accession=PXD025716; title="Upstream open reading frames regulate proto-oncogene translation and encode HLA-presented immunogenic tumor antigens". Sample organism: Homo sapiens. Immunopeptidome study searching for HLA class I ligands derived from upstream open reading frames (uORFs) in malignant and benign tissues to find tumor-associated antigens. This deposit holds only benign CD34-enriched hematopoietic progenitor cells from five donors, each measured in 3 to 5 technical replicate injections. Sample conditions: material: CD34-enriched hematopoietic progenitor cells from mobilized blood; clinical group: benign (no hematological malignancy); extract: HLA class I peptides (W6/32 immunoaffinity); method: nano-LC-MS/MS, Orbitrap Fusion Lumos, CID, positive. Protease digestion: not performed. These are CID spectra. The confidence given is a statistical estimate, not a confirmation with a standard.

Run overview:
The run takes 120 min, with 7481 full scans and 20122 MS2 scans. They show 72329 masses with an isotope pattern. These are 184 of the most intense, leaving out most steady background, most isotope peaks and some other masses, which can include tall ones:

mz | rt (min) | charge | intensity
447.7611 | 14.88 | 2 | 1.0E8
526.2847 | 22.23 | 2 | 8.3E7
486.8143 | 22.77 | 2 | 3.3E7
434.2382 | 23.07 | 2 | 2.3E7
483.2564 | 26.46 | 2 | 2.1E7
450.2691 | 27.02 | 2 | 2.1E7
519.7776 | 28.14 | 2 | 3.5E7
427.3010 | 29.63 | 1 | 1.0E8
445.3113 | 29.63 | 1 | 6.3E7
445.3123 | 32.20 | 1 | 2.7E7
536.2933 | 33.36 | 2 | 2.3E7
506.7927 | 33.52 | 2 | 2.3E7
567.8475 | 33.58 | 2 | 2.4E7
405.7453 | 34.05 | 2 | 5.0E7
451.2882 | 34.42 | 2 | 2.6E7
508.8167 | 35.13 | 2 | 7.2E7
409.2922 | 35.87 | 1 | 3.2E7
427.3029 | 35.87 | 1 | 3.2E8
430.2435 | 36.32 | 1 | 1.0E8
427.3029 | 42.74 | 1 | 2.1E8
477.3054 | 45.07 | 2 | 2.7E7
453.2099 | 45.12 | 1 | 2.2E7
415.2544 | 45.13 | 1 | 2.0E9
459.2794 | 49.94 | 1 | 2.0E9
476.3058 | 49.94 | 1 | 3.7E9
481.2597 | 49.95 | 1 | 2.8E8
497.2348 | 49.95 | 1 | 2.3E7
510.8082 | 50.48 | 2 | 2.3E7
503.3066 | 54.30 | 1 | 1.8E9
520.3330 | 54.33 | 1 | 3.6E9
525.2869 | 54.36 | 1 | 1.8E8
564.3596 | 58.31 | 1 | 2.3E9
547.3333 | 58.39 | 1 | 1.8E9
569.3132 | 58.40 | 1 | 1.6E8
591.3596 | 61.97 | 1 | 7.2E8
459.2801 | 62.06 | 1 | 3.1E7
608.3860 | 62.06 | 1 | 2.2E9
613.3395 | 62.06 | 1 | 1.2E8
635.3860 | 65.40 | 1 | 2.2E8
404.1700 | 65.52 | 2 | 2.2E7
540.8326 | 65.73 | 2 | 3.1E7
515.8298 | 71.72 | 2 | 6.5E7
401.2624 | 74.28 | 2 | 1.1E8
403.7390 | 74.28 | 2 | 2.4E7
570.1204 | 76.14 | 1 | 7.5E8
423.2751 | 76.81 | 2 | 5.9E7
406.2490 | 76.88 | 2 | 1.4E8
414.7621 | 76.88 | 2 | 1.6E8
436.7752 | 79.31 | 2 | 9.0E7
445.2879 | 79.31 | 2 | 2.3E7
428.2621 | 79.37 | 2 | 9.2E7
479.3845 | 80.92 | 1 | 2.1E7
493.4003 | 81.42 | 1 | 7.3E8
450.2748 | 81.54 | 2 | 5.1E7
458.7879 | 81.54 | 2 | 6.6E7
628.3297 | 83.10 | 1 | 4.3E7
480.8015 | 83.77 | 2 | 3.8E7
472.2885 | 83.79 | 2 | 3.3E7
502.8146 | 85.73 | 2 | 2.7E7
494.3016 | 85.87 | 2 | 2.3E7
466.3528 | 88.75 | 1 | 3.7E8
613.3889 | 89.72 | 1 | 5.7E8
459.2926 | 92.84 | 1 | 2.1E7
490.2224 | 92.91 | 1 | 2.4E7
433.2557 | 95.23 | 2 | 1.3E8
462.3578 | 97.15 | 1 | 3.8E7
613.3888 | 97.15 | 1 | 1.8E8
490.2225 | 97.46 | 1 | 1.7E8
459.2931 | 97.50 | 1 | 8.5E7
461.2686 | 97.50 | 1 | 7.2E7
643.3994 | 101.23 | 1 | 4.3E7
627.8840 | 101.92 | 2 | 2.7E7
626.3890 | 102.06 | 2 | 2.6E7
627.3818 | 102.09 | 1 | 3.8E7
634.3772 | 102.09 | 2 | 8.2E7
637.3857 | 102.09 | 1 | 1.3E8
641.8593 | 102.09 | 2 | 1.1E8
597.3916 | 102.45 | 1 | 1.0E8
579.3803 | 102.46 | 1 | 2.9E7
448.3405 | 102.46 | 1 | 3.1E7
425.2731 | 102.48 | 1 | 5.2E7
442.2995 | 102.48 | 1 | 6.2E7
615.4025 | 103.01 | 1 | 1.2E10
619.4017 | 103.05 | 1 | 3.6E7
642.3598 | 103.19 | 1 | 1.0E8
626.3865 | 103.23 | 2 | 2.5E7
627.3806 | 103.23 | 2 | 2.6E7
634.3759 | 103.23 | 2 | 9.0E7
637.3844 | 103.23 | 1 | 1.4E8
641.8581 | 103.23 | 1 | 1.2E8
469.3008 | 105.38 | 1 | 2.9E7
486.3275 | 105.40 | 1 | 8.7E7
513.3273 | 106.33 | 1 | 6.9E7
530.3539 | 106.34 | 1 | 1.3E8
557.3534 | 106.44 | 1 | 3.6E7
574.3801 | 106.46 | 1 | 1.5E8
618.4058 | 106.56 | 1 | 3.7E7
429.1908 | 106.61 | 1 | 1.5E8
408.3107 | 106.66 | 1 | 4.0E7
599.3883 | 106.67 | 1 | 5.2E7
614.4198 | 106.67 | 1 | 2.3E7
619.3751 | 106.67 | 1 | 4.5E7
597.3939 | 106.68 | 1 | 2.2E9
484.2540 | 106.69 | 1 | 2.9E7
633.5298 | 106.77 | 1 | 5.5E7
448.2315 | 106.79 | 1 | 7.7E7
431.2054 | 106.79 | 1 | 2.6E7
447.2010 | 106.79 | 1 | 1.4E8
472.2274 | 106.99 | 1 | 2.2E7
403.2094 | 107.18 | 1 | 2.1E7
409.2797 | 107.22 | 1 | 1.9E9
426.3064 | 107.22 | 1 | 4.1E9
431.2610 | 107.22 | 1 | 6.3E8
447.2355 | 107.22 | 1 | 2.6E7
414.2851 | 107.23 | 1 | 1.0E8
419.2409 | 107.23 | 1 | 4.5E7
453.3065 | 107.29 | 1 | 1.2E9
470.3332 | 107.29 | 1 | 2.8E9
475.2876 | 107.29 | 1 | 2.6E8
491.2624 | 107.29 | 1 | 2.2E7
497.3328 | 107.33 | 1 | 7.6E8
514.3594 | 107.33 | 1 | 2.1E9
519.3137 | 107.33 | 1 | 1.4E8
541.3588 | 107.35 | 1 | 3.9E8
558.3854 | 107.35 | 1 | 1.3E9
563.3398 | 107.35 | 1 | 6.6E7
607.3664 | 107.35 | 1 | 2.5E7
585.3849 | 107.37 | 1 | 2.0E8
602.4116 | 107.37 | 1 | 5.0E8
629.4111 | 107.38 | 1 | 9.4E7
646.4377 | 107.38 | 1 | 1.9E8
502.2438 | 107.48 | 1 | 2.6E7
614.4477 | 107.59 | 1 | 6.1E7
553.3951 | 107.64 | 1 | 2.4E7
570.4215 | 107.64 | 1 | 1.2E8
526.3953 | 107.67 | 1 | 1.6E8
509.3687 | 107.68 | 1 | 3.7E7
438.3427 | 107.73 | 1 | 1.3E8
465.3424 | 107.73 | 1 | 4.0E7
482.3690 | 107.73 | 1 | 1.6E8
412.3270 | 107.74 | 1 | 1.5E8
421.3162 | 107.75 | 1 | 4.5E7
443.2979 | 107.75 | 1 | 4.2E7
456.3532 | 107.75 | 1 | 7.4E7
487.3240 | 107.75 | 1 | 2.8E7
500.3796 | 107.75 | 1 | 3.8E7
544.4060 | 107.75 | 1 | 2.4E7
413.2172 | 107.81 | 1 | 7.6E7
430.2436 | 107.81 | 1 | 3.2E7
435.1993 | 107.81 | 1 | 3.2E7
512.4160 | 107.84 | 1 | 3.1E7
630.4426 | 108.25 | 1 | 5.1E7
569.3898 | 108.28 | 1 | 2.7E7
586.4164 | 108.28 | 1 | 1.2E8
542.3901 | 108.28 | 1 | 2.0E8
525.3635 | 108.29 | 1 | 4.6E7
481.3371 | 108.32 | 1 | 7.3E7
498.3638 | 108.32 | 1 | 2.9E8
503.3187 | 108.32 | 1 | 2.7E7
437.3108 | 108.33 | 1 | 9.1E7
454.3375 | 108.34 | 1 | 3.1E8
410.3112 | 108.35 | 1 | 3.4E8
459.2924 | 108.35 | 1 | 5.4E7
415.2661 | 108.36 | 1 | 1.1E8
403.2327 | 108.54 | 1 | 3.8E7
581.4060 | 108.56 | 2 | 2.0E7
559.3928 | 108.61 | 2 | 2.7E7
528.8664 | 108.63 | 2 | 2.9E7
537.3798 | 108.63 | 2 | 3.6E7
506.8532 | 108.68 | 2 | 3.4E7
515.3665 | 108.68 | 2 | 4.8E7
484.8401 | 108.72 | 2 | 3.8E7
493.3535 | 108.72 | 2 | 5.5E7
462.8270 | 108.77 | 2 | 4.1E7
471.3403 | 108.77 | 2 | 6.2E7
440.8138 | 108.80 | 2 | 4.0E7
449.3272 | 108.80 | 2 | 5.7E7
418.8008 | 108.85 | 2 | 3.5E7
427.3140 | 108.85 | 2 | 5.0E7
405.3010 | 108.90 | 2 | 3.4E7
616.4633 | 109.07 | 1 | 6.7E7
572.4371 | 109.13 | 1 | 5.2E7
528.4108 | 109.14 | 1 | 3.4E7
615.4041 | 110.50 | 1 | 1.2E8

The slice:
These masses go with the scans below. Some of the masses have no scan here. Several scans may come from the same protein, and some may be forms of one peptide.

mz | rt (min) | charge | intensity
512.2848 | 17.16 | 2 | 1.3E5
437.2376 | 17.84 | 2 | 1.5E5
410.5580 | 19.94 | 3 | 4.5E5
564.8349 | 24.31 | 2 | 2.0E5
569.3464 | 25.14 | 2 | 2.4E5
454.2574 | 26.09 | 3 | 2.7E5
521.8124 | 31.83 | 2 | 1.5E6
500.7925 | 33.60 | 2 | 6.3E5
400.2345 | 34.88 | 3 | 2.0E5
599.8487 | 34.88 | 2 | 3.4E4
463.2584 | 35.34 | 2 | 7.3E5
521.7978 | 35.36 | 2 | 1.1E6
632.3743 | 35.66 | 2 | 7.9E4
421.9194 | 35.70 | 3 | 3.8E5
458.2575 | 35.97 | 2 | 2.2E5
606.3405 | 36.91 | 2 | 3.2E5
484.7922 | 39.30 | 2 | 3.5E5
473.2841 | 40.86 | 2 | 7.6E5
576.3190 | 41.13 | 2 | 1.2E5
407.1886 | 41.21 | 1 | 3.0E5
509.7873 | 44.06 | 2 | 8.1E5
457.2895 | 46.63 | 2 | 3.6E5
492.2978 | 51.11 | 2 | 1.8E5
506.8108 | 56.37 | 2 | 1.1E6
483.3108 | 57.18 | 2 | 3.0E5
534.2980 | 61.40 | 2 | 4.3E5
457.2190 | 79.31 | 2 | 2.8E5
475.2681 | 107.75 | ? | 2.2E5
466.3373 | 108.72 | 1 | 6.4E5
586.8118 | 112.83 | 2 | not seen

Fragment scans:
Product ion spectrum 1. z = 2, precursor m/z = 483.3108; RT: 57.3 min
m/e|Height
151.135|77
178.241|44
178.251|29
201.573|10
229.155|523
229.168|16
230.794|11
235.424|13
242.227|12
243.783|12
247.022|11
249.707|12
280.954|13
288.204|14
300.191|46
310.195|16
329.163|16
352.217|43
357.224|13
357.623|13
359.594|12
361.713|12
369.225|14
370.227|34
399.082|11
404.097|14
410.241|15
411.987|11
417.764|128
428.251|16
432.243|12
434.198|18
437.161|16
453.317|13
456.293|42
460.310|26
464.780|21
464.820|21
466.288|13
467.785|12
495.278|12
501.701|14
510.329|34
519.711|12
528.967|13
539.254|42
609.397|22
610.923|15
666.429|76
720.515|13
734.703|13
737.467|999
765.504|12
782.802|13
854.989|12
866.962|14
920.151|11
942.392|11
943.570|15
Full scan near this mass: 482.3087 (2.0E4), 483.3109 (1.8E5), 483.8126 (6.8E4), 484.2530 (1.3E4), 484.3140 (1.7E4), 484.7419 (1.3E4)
Best match: SLRVPLAPI - secure, 99%
From: Ribonucleoside-diphosphate reductase subunit M2 (RRM2, P31350)
Marked peaks:
y2	229.155
y3	300.191
b3	357.224
b8^2+	417.764
b4	456.293
y5	510.329
y6	609.397
b6	666.429
b7	737.467
y7	765.504

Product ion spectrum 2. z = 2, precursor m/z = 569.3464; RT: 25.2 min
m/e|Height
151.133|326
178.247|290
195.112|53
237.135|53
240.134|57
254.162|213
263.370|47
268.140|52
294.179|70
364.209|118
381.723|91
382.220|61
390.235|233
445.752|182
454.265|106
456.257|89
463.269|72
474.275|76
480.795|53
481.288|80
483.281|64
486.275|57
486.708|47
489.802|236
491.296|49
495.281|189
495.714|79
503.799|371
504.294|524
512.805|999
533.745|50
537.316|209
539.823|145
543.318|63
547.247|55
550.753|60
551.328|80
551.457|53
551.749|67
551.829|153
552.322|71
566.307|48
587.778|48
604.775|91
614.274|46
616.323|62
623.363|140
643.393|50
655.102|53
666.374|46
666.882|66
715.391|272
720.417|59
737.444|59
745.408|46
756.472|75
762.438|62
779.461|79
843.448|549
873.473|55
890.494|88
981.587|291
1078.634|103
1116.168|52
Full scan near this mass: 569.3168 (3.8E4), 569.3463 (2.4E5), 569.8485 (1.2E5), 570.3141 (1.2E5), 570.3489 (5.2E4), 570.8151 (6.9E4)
Best match: RPQLQRQVL - secure, 99%
From: Tonsoku-like protein (TONSL, Q96HA7)
Marked peaks:
b2-17	237.135
b2	254.162
b3-18	364.209
b6-17^2+	381.723
b3	382.220
b6^2+	390.235
b7-17^2+	445.752
b7^2+	454.265
y8^2+	491.296
b8-17^2+	495.281
b8^2+	503.799
b5	623.363
y5	643.393
y6	756.472
b6-17	762.438
b6	779.461
b7-17	890.494
y8	981.587

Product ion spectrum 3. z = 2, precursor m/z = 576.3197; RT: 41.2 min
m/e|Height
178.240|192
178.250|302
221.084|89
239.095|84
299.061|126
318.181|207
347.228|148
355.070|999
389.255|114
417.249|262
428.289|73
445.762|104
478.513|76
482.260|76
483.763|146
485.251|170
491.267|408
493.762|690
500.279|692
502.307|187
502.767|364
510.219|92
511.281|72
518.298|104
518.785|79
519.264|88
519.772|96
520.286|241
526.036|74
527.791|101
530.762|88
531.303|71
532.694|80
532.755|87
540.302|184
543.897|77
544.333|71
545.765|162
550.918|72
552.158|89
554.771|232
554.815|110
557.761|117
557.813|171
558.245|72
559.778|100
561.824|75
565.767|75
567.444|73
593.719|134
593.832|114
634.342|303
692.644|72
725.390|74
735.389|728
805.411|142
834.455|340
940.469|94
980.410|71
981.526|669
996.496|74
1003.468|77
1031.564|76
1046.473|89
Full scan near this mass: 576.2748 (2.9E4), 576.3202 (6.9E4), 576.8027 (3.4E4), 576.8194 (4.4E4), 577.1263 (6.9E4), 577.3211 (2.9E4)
Best match: AVFVTSEASLK - secure, 99%
From: Zinc finger SWIM domain-containing protein 3 (ZSWIM3, Q96MP5)
Marked peaks:
b3	318.181
y3	347.228
a4	389.255
b4	417.249
y9-18^2+	482.260
y9^2+	491.267
b5	518.298
y6	634.342
y7	735.389
b8	805.411
y8	834.455
y9	981.526

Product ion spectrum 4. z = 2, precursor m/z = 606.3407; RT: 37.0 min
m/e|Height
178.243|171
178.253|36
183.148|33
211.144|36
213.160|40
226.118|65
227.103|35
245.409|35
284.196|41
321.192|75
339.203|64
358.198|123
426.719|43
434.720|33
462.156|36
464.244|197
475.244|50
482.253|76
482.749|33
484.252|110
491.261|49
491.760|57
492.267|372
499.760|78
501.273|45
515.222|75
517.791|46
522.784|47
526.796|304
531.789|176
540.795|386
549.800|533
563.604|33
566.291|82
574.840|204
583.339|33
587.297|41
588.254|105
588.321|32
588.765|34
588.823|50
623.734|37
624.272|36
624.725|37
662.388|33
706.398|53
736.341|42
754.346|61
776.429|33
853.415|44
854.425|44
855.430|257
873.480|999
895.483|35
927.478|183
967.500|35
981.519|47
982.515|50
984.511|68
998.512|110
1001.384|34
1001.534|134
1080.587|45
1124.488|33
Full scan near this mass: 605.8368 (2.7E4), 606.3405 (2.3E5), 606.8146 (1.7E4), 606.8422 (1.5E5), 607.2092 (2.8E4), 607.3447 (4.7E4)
Best match: LPQPNRTSSVL - secure, 99%
From: TP53-binding protein 1 (TP53BP1, Q12888)
Marked peaks:
a2	183.148
b2	211.144
y2-18	213.160
PQ internal	226.118
b3-18	321.192
b3	339.203
b9-18^2+	482.253
b9-17^2+	482.749
b9^2+	491.261
b9^2+ M+1	491.760
y9-18^2+	492.267
y9^2+	501.273
b10-18^2+	531.789
b10^2+	540.795
y10^2+	549.800
y6	662.388
b6	706.398
y7	776.429
y8	873.480
b9	981.519
b9 M+1	982.515
y9-17	984.511
y9	1001.534
b10	1080.587

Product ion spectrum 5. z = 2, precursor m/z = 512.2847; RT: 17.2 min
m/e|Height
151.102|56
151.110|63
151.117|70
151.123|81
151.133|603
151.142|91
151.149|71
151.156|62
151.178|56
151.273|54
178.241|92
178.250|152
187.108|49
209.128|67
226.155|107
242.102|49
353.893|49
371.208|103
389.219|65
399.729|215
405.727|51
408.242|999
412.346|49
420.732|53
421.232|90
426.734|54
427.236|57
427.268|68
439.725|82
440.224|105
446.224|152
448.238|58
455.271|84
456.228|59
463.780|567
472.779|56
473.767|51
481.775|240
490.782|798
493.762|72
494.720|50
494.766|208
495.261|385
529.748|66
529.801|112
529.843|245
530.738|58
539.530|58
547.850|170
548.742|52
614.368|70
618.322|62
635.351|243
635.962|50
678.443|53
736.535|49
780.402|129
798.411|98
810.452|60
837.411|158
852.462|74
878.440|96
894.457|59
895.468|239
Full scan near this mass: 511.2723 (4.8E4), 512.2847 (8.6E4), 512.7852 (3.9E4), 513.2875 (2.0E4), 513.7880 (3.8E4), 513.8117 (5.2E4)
Best match: KPYVFDRV - probable, 95%
From: Kinesin heavy chain isoform 5A (KIF5A, Q12840) (or a close relative)
Marked peaks:
b2-17	209.128
b2	226.155
b3-18	371.208
b3	389.219
y7-17^2+	439.725
y7^2+	448.238
b5-17	618.322
b5	635.351
y6-18	780.402
y6	798.411
y7-17	878.440
y7	895.468

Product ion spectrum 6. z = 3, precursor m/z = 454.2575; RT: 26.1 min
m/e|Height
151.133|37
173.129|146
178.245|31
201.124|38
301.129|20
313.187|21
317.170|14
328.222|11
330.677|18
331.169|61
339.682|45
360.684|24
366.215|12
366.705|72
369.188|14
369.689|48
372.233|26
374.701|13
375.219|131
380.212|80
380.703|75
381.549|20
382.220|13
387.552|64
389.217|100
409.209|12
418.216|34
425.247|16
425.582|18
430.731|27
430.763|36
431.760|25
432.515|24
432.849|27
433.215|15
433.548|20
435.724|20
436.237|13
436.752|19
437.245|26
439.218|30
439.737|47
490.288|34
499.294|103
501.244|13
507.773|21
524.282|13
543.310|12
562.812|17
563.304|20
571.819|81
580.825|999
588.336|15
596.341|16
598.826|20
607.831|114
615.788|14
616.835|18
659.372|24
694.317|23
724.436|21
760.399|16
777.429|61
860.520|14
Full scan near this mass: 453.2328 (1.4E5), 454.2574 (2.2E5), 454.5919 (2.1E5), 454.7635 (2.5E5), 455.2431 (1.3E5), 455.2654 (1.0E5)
Best match: SIYHTTRLLEK - secure, 99%
From: Zinc finger SWIM domain-containing protein 3 (ZSWIM3, Q96MP5)
Marked peaks:
a2	173.129
b2	201.124
YH internal	301.129
y9^3+	387.552
y10^3+	425.247
y10^3+ M+1	425.582
y7^2+	430.763
y8-18^2+	490.288
y8^2+	499.294
b4	501.244
b9^2+	543.310
y9-18^2+	571.819
y9^2+	580.825
b10-18^2+	598.826
b10^2+	607.831
y7	860.520

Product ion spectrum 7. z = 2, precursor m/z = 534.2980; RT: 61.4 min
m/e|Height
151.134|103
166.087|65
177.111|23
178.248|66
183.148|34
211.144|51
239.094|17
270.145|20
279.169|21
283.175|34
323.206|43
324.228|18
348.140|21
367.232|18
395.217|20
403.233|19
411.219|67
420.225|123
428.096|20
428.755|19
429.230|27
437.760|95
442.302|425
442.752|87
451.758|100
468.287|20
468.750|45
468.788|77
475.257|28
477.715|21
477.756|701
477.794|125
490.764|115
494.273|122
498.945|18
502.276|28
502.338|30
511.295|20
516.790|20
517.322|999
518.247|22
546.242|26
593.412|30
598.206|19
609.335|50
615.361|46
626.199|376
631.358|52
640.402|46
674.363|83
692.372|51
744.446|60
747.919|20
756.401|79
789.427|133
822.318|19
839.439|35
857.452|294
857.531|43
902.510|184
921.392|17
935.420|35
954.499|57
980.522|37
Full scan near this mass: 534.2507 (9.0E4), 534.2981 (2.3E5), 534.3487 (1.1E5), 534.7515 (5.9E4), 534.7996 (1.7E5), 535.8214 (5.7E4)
Best match: LPTFRSSLF - secure, 99%
From: Platelet glycoprotein Ib alpha chain (GP1BA, P07359)
Marked peaks:
y1	166.087
a2	183.148
b2	211.144
y2	279.169
b7^2+	395.217
y7-18^2+	420.225
y7^2+	429.230
b8-18^2+	442.752
b8^2+	451.758
y8-18^2+	468.750
y8^2+	477.756
PTFR internal	502.276
y5	609.335
b5	615.361
y6	756.401
b7	789.427
y7-18	839.439
y7	857.452
b8	902.510
y8	954.499

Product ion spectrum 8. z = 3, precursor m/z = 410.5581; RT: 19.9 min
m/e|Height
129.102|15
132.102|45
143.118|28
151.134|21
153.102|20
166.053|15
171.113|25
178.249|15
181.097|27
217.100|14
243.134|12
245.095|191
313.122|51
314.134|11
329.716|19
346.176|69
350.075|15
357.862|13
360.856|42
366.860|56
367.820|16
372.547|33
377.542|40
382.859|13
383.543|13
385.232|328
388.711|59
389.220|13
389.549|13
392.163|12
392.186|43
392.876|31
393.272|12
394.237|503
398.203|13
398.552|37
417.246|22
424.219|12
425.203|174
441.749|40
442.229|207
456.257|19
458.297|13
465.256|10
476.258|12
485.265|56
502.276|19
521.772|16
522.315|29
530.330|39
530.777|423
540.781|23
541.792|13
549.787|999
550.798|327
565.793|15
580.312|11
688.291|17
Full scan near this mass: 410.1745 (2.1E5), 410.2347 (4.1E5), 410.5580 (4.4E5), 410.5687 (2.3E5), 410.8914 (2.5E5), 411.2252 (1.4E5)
Best match: unidentified

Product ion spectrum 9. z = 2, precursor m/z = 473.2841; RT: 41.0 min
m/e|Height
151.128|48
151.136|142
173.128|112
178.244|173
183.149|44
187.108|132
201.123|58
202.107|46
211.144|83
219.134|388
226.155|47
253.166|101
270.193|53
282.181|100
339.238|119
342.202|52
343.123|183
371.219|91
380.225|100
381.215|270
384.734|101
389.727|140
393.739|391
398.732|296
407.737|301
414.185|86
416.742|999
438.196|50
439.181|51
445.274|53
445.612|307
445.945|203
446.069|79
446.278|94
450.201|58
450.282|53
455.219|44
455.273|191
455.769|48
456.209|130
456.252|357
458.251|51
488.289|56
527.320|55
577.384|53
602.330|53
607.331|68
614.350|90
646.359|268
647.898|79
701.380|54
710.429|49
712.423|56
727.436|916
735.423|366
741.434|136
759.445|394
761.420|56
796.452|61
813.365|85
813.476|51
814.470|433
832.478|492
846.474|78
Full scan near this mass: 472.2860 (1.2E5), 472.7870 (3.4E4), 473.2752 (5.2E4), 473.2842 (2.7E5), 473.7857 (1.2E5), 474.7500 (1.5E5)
Best match: PLKSTSLSL - probable, 85%; or LPKSTSLSL - outside chance, 15%
These differ by one swap of neighbours.
From: Retinoblastoma-associated protein (RB1, P06400)
Marked peaks, taking the likeliest candidate:
a2	183.149
y2-18	201.123
b2	211.144
y2	219.134
b3	339.238
b8-18^2+	398.732
b8^2+	407.737
b5	527.320
y6	607.331
b6	614.350
b7	727.436
y7	735.423
b8-18	796.452
b8	814.470

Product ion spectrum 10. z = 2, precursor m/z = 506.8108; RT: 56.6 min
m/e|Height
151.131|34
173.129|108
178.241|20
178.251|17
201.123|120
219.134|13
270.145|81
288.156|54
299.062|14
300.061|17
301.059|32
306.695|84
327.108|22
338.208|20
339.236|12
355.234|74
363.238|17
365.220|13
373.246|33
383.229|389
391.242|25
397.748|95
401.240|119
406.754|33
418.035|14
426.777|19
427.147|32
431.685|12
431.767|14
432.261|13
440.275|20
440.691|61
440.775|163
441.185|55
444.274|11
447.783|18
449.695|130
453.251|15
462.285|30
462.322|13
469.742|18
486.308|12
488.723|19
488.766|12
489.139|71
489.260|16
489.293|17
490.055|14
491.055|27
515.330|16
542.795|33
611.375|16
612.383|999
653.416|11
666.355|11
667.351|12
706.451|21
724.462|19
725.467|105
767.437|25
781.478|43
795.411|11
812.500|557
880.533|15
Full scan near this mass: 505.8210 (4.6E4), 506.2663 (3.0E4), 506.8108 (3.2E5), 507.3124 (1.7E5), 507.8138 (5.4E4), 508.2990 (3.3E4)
Best match: SLSLPLINR - secure, 98%
From: GDH/6PGL endoplasmic bifunctional protein (H6PD, O95479)
Marked peaks:
a2	173.129
b2	201.123
b3-18	270.145
b3	288.156
y5^2+	306.695
y6^2+	363.238
a4	373.246
b4-18	383.229
y7-18^2+	397.748
b4	401.240
y7^2+	406.754
y4	515.330
b6	611.375
y5	612.383
b7-18	706.451
b7	724.462
y6	725.467
y7	812.500

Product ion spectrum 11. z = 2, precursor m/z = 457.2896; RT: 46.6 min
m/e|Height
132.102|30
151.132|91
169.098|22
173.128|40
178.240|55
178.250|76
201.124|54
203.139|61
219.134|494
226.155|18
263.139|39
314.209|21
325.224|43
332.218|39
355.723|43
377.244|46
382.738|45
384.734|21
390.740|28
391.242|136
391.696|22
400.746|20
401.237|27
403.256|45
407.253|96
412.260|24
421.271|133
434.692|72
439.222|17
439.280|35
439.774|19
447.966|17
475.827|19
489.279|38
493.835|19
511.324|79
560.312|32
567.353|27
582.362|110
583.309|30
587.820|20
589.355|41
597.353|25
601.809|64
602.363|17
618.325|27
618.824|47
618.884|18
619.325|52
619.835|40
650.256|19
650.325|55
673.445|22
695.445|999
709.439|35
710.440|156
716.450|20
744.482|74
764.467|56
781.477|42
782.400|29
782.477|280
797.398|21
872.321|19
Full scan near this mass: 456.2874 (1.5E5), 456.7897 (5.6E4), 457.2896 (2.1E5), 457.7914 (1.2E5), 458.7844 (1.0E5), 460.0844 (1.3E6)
Best match: KPVSVAISL - secure, 99%
From: FERM domain-containing protein 8 (FRMD8, Q9BZ67)
Marked peaks:
y1	132.102
y2-18	201.124
y2	219.134
b2	226.155
y3-18	314.209
b3	325.224
y3	332.218
b8-18^2+	382.738
y4	403.256
b4	412.260
b5	511.324
PVSVAI internal	567.353
b6	582.362
y6	589.355
b7	695.445
b8-18	764.467
b8	782.477

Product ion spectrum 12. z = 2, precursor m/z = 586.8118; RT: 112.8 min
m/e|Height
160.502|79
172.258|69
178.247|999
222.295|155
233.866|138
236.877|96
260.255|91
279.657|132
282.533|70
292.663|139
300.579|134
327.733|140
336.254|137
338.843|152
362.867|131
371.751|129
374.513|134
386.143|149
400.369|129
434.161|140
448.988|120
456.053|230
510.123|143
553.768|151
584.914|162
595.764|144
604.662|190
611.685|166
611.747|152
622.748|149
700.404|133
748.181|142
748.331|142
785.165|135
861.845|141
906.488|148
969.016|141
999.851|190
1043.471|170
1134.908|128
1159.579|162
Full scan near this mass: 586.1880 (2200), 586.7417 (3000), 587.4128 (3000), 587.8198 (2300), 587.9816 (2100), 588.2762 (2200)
Best match: unassigned

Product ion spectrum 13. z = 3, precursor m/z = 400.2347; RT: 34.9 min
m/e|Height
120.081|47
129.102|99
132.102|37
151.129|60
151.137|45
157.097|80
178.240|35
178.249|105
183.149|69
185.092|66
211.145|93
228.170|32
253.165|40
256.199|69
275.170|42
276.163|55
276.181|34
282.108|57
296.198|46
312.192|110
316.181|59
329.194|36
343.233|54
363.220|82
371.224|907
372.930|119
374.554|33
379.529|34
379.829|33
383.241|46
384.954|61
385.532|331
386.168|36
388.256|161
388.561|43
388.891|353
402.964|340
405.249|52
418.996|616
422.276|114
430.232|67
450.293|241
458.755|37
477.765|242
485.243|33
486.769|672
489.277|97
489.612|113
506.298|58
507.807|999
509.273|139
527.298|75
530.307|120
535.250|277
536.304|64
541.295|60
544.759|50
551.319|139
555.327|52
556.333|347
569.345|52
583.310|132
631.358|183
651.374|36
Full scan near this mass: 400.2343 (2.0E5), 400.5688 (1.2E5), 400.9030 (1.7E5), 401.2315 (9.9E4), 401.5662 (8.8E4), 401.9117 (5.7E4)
Best match: SPDITRQRIL - secure, 99%
From: EPM2A-interacting protein 1 (EPM2AIP1, Q7L775)
Marked peaks:
y1	132.102
a2	157.097
b2	185.092
b3-18	282.108
y9^3+	371.224
y7^2+	450.293
b8^2+	477.765
y8^2+	507.807
y9^2+	556.333
Looks chimeric with: KVPPFTFHVK/3 at m/z 400.57, with b2 228.170, y3 383.241, b4 422.276, y4 530.307, b5 569.345, y5 631.358

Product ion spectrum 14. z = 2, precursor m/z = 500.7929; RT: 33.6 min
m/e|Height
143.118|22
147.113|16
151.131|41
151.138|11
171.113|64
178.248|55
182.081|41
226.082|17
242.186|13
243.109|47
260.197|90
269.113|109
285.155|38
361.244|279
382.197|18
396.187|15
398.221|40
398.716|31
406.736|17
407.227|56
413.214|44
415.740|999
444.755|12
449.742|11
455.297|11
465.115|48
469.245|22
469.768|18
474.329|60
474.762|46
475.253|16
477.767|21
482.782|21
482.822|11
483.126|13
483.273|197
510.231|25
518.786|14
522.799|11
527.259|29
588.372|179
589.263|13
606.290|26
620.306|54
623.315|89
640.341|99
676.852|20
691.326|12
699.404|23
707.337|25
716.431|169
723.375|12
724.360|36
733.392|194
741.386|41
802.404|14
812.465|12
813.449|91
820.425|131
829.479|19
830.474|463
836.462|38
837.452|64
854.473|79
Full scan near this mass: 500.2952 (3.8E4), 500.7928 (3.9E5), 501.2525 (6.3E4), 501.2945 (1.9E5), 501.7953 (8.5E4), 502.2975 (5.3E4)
Best match: GLNQNLTLK - secure, 99%
From: Nesprin-1 (SYNE1, Q8NF91)
Marked peaks:
a2	143.118
y1	147.113
b2	171.113
y2-18	242.186
NQ internal	243.109
y2	260.197
b3	285.155
y3	361.244
b4-17	396.187
y7-18^2+	406.736
y7-17^2+	407.227
b4	413.214
y7^2+	415.740
y4	474.329
b5-17	510.231
b5	527.259
y5	588.372
b6-17	623.315
b6	640.341
y6-17	699.404
y6	716.431
b7-18	723.375
b7-17	724.360
b7	741.386
y7-18	812.465
y7-17	813.449
y7	830.474
b8-18	836.462
b8-17	837.452
b8	854.473

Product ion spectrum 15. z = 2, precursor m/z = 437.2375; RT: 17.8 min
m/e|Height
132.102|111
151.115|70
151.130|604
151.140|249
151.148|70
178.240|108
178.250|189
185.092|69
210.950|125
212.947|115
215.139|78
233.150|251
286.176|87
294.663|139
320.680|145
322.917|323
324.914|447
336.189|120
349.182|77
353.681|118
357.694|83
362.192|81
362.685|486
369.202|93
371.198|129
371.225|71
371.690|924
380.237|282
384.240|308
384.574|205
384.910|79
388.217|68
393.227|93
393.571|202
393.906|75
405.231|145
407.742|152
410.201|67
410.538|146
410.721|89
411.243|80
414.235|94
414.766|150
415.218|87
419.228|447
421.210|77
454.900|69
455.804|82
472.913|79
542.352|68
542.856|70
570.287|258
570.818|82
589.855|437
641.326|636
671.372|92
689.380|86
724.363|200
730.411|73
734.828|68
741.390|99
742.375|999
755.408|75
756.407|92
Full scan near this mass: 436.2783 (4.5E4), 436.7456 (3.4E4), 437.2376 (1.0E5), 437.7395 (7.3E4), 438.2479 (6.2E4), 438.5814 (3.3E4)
Best match: SPKGAEATL - secure, 99%
From: GPI ethanolamine phosphate transferase 3, catalytic subunit (PIGO, Q8TEQ8)
Marked peaks:
y1	132.102
b2	185.092
y2-18	215.139
y2	233.150
y3-18	286.176
y7-18^2+	336.189
b8-18^2+	362.685
b8^2+	371.690
y4-18	415.218
b6	570.287
b7	641.326
y7-18	671.372
y7	689.380
b8-18	724.363
b8	742.375

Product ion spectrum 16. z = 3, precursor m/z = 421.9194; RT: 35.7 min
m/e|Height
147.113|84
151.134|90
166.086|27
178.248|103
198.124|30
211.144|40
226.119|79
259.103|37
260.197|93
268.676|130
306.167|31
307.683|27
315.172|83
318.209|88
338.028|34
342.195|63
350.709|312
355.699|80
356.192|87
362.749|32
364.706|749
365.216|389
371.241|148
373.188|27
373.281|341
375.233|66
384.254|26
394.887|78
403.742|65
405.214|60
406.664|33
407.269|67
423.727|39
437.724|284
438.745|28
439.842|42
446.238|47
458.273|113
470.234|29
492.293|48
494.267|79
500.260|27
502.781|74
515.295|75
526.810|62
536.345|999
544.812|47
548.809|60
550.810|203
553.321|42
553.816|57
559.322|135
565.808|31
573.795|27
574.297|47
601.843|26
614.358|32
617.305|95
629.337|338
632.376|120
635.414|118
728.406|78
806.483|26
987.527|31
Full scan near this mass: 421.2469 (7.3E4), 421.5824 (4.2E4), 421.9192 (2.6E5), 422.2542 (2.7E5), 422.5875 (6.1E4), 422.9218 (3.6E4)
Best match: RTISGNVYILK - secure, 99%
From: Mis18-binding protein 1 (MIS18BP1, Q6P0N0)
Marked peaks:
y1	147.113
SGN internal	259.103
y2	260.197
y4^2+	268.676
b6-18^2+	306.167
b6^2+	315.172
y5^2+	318.209
b7-18^2+	355.699
b7-17^2+	356.192
b7^2+	364.706
b3	371.241
y3	373.281
y6^2+	375.233
y7^2+	403.742
b8-17^2+	437.724
y8-17^2+	438.745
b8^2+	446.238
b4	458.273
b9-17^2+	494.267
b9^2+	502.781
b5	515.295
y4	536.345
b10-17^2+	550.810
b10^2+	559.322
b6	629.337
parent^2+	632.376
y5	635.414
b7	728.406
y7	806.483
b9-17	987.527

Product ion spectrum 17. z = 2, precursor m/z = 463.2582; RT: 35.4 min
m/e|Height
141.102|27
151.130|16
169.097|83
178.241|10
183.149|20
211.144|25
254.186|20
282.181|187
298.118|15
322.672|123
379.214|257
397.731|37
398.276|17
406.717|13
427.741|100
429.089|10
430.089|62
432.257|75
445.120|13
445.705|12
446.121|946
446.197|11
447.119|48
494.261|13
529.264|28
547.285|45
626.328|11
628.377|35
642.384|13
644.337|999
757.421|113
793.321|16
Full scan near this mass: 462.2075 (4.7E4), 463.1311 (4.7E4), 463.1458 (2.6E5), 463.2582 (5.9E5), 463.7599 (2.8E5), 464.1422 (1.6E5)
Best match: APLPDGRSL - secure, 99%
From: Mediator of RNA polymerase II transcription subunit 1 (MED1, Q15648)
Marked peaks:
a2	141.102
b2	169.097
PL-28 internal	183.149
PL internal	211.144
a3	254.186
b3	282.181
y6^2+	322.672
y7^2+	379.214
y8^2+	427.741
y4	432.257
b5	494.261
y5	547.285
y6-18	626.328
y6	644.337
y7	757.421

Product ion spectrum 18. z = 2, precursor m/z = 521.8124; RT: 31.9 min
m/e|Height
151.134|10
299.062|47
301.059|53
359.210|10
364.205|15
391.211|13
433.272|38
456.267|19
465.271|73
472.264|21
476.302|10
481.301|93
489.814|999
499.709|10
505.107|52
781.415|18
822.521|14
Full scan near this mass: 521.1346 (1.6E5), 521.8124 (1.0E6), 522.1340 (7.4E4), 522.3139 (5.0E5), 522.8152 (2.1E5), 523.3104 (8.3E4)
Best match: RVM(ox)APRALL - probable, 90%
From: HLA class I histocompatibility antigen, C alpha chain (HLA-C, P10321)
Marked peaks:
b6^2+	364.205
b7-17^2+	391.211
b8^2+	456.267
parent-64^2+	489.814
b7-17	781.415
y8-64	822.521

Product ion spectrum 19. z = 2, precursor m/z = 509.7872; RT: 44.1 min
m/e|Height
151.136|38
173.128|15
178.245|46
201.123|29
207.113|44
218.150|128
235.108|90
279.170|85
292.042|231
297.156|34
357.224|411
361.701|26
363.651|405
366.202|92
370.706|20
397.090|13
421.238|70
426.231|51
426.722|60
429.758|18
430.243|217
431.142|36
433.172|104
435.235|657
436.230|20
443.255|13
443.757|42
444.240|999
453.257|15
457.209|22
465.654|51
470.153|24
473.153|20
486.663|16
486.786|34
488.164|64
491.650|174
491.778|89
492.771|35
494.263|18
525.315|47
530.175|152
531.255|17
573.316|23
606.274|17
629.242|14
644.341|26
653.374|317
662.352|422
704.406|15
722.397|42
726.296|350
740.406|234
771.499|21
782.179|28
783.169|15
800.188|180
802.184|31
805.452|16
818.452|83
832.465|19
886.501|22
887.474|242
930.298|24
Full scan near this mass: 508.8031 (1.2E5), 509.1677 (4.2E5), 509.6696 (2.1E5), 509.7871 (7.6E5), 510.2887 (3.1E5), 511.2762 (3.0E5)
Best match: SLRPAQSFL - secure, 99%
From: Eukaryotic translation initiation factor 4 gamma 2 (EIF4G2, P78344)
Marked peaks:
a2	173.128
b2	201.123
SF-28 internal	207.113
SF internal	235.108
y2	279.170
PAQ internal	297.156
b3	357.224
b7-18^2+	361.701
y3	366.202
b7^2+	370.706
b8-18^2+	435.235
b8^2+	444.240
RPAQ internal	453.257
y4	494.263
b5	525.315
PAQSF internal	531.255
y6-18	644.341
b6	653.374
y6	662.352
b7-18	722.397
b7	740.406
y7	818.452
b8	887.474

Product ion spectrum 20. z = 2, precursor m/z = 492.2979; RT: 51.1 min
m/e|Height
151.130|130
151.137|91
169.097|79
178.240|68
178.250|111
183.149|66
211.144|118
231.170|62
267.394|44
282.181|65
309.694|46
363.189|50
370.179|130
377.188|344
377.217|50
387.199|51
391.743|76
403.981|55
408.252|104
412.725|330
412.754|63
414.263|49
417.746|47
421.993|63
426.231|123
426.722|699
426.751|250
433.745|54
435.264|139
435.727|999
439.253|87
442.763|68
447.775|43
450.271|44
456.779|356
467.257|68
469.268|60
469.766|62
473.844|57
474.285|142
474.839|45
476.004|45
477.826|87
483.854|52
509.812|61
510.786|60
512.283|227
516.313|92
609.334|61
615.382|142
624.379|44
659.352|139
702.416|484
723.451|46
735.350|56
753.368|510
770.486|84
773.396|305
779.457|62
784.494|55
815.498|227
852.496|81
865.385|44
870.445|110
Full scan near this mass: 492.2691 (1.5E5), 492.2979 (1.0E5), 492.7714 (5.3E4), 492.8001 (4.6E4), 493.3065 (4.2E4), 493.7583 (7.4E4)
Best match: APISVRVEL - secure, 99%
From: EPM2A-interacting protein 1 (EPM2AIP1, Q7L775)
Marked peaks:
b2	169.097
b3	282.181
y7^2+	408.252
b8-18^2+	417.746
b8^2+	426.751
y8-18^2+	447.775
b5-18	450.271
y8^2+	456.779
y4	516.313
y5	615.382
b6	624.379
y6	702.416
b7	723.451
y7	815.498
b8	852.496
Looks chimeric with: LPNFGSHVL/2 at m/z 492.27, with b2 211.144, y2 231.170, y5 512.283, y6 659.352, b7 753.368, y7 773.396, y8 870.445

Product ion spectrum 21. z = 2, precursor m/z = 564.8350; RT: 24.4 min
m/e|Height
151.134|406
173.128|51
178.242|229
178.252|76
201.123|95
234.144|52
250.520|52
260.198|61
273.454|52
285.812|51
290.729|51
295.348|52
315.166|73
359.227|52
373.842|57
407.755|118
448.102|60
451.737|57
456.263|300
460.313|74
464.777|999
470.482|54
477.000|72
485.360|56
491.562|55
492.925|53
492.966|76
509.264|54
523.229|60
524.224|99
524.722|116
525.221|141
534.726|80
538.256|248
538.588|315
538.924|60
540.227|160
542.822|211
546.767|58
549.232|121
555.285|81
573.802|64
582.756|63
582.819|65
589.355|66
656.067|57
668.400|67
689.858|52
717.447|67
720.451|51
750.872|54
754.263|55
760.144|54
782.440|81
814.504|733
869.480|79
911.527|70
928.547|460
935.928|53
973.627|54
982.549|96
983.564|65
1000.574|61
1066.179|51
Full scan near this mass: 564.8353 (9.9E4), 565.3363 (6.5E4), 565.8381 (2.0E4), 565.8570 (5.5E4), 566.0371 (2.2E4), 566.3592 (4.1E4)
Best match: TVNPKESILK - secure, 99%
From: Retinoblastoma-associated protein (RB1, P06400)
Marked peaks:
a2	173.128
b2	201.123
y2	260.198
b3	315.166
y6^2+	359.227
y7^2+	407.755
y8-17^2+	456.263
y4	460.313
y8^2+	464.777
y5	589.355
PKESIL internal	668.400
y6	717.447
y7	814.504
b8	869.480
y8-17	911.527
y8	928.547
b9	982.549

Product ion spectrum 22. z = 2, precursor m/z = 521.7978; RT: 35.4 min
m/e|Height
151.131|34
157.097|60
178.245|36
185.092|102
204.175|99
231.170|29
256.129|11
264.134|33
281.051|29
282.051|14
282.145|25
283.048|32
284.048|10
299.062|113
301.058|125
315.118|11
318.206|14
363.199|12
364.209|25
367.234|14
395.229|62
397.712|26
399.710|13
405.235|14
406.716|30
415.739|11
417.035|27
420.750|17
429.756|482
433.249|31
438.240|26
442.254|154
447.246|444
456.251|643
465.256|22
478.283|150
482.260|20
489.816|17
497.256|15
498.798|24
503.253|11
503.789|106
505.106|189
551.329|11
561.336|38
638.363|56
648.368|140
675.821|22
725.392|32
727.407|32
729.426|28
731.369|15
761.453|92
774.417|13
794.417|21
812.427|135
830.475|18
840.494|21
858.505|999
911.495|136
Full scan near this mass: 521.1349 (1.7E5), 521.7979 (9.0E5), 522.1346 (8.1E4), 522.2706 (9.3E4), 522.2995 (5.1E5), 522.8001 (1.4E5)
Best match: SPPLSRSSVL - secure, 99%
From: Sterol regulatory element-binding protein 2 (SREBF2, Q12772)
Marked peaks:
a2	157.097
b2	185.092
y2	231.170
b3-18	264.134
b3	282.145
y3	318.206
b7^2+	363.199
a4	367.234
b4	395.229
b8-18^2+	397.712
y4	405.235
b8^2+	406.716
y8-18^2+	420.750
y8^2+	429.756
b9-18^2+	447.246
b9^2+	456.251
y9^2+	478.283
b5	482.260
PPLSR internal	551.329
y5	561.336
b6	638.363
y6	648.368
b7	725.392
y7	761.453
b8-18	794.417
b8	812.427
y8-18	840.494
y8	858.505
b9	911.495

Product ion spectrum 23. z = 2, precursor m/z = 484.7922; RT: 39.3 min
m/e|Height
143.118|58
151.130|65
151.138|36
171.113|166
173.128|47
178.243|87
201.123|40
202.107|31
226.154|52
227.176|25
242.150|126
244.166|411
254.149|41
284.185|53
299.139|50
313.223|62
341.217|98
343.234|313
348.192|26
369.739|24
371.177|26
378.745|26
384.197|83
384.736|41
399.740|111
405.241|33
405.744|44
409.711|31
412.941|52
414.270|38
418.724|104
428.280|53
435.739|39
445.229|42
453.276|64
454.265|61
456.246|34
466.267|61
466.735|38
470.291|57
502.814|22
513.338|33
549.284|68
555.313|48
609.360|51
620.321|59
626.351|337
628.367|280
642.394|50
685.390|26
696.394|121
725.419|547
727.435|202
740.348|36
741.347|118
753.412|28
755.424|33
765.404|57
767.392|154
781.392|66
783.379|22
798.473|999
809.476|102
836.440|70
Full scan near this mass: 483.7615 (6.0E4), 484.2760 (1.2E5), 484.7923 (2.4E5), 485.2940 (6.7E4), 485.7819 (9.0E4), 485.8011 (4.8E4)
Best match: AVAVDVAVPK - secure, 99%
From: Hydroxyacylglutathione hydrolase-like protein (HAGHL, Q6PII5)
Marked peaks:
a2	143.118
b2	171.113
y2-18	226.154
b3	242.150
y2	244.166
a4	313.223
b4	341.217
y3	343.234
y8^2+	399.740
y4	414.270
b5	456.246
y5	513.338
b6	555.313
b7	626.351
y6	628.367
b8	725.419
y7	727.435
y8	798.473

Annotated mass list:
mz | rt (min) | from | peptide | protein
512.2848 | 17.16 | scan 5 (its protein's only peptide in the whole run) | KPYVFDRV | KIF5A (or a close relative) (rests on one peptide)
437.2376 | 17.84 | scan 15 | SPKGAEATL | PIGO
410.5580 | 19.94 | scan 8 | no label | -
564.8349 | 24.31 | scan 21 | TVNPKESILK | RB1
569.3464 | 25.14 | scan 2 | RPQLQRQVL | TONSL
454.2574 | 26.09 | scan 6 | SIYHTTRLLEK | ZSWIM3
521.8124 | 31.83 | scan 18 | RVM(ox)APRALL | HLA-C
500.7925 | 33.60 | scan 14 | GLNQNLTLK | SYNE1
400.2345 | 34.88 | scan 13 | SPDITRQRIL | EPM2AIP1
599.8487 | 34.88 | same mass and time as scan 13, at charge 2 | SPDITRQRIL | EPM2AIP1
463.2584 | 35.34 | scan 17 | APLPDGRSL | MED1
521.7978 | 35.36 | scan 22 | SPPLSRSSVL | SREBF2
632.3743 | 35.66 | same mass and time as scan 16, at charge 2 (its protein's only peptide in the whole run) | RTISGNVYILK | MIS18BP1 (rests on one peptide)
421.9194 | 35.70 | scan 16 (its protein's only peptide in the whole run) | RTISGNVYILK | MIS18BP1 (rests on one peptide)
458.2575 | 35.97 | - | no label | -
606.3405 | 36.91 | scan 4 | LPQPNRTSSVL | TP53BP1
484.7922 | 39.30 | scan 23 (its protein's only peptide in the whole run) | AVAVDVAVPK | HAGHL (rests on one peptide)
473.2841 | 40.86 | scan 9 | PLKSTSLSL | RB1
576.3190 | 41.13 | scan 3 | AVFVTSEASLK | ZSWIM3
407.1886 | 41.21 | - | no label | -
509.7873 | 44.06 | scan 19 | SLRPAQSFL | EIF4G2
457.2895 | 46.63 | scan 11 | KPVSVAISL | FRMD8
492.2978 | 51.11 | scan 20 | APISVRVEL | EPM2AIP1
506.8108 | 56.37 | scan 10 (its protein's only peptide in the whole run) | SLSLPLINR | H6PD (rests on one peptide)
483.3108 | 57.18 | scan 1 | SLRVPLAPI | RRM2
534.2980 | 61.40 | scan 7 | LPTFRSSLF | GP1BA
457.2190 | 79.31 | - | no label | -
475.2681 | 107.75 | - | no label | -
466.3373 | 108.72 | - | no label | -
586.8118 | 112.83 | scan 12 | no label | -

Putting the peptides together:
- Scans 3 and 6: 2 peptides of Zinc finger SWIM domain-containing protein 3 (ZSWIM3, Q96MP5). These scans cover residues 306-316 and 338-348 of its 696 residues.
- Scans 9 and 21: 2 peptides of Retinoblastoma-associated protein (RB1, P06400). These scans cover residues 408-417 and 641-649 of its 928 residues.
- Scans 13 and 20: 2 peptides of EPM2A-interacting protein 1 (EPM2AIP1, Q7L775). These scans cover residues 146-155 and 499-507 of its 607 residues.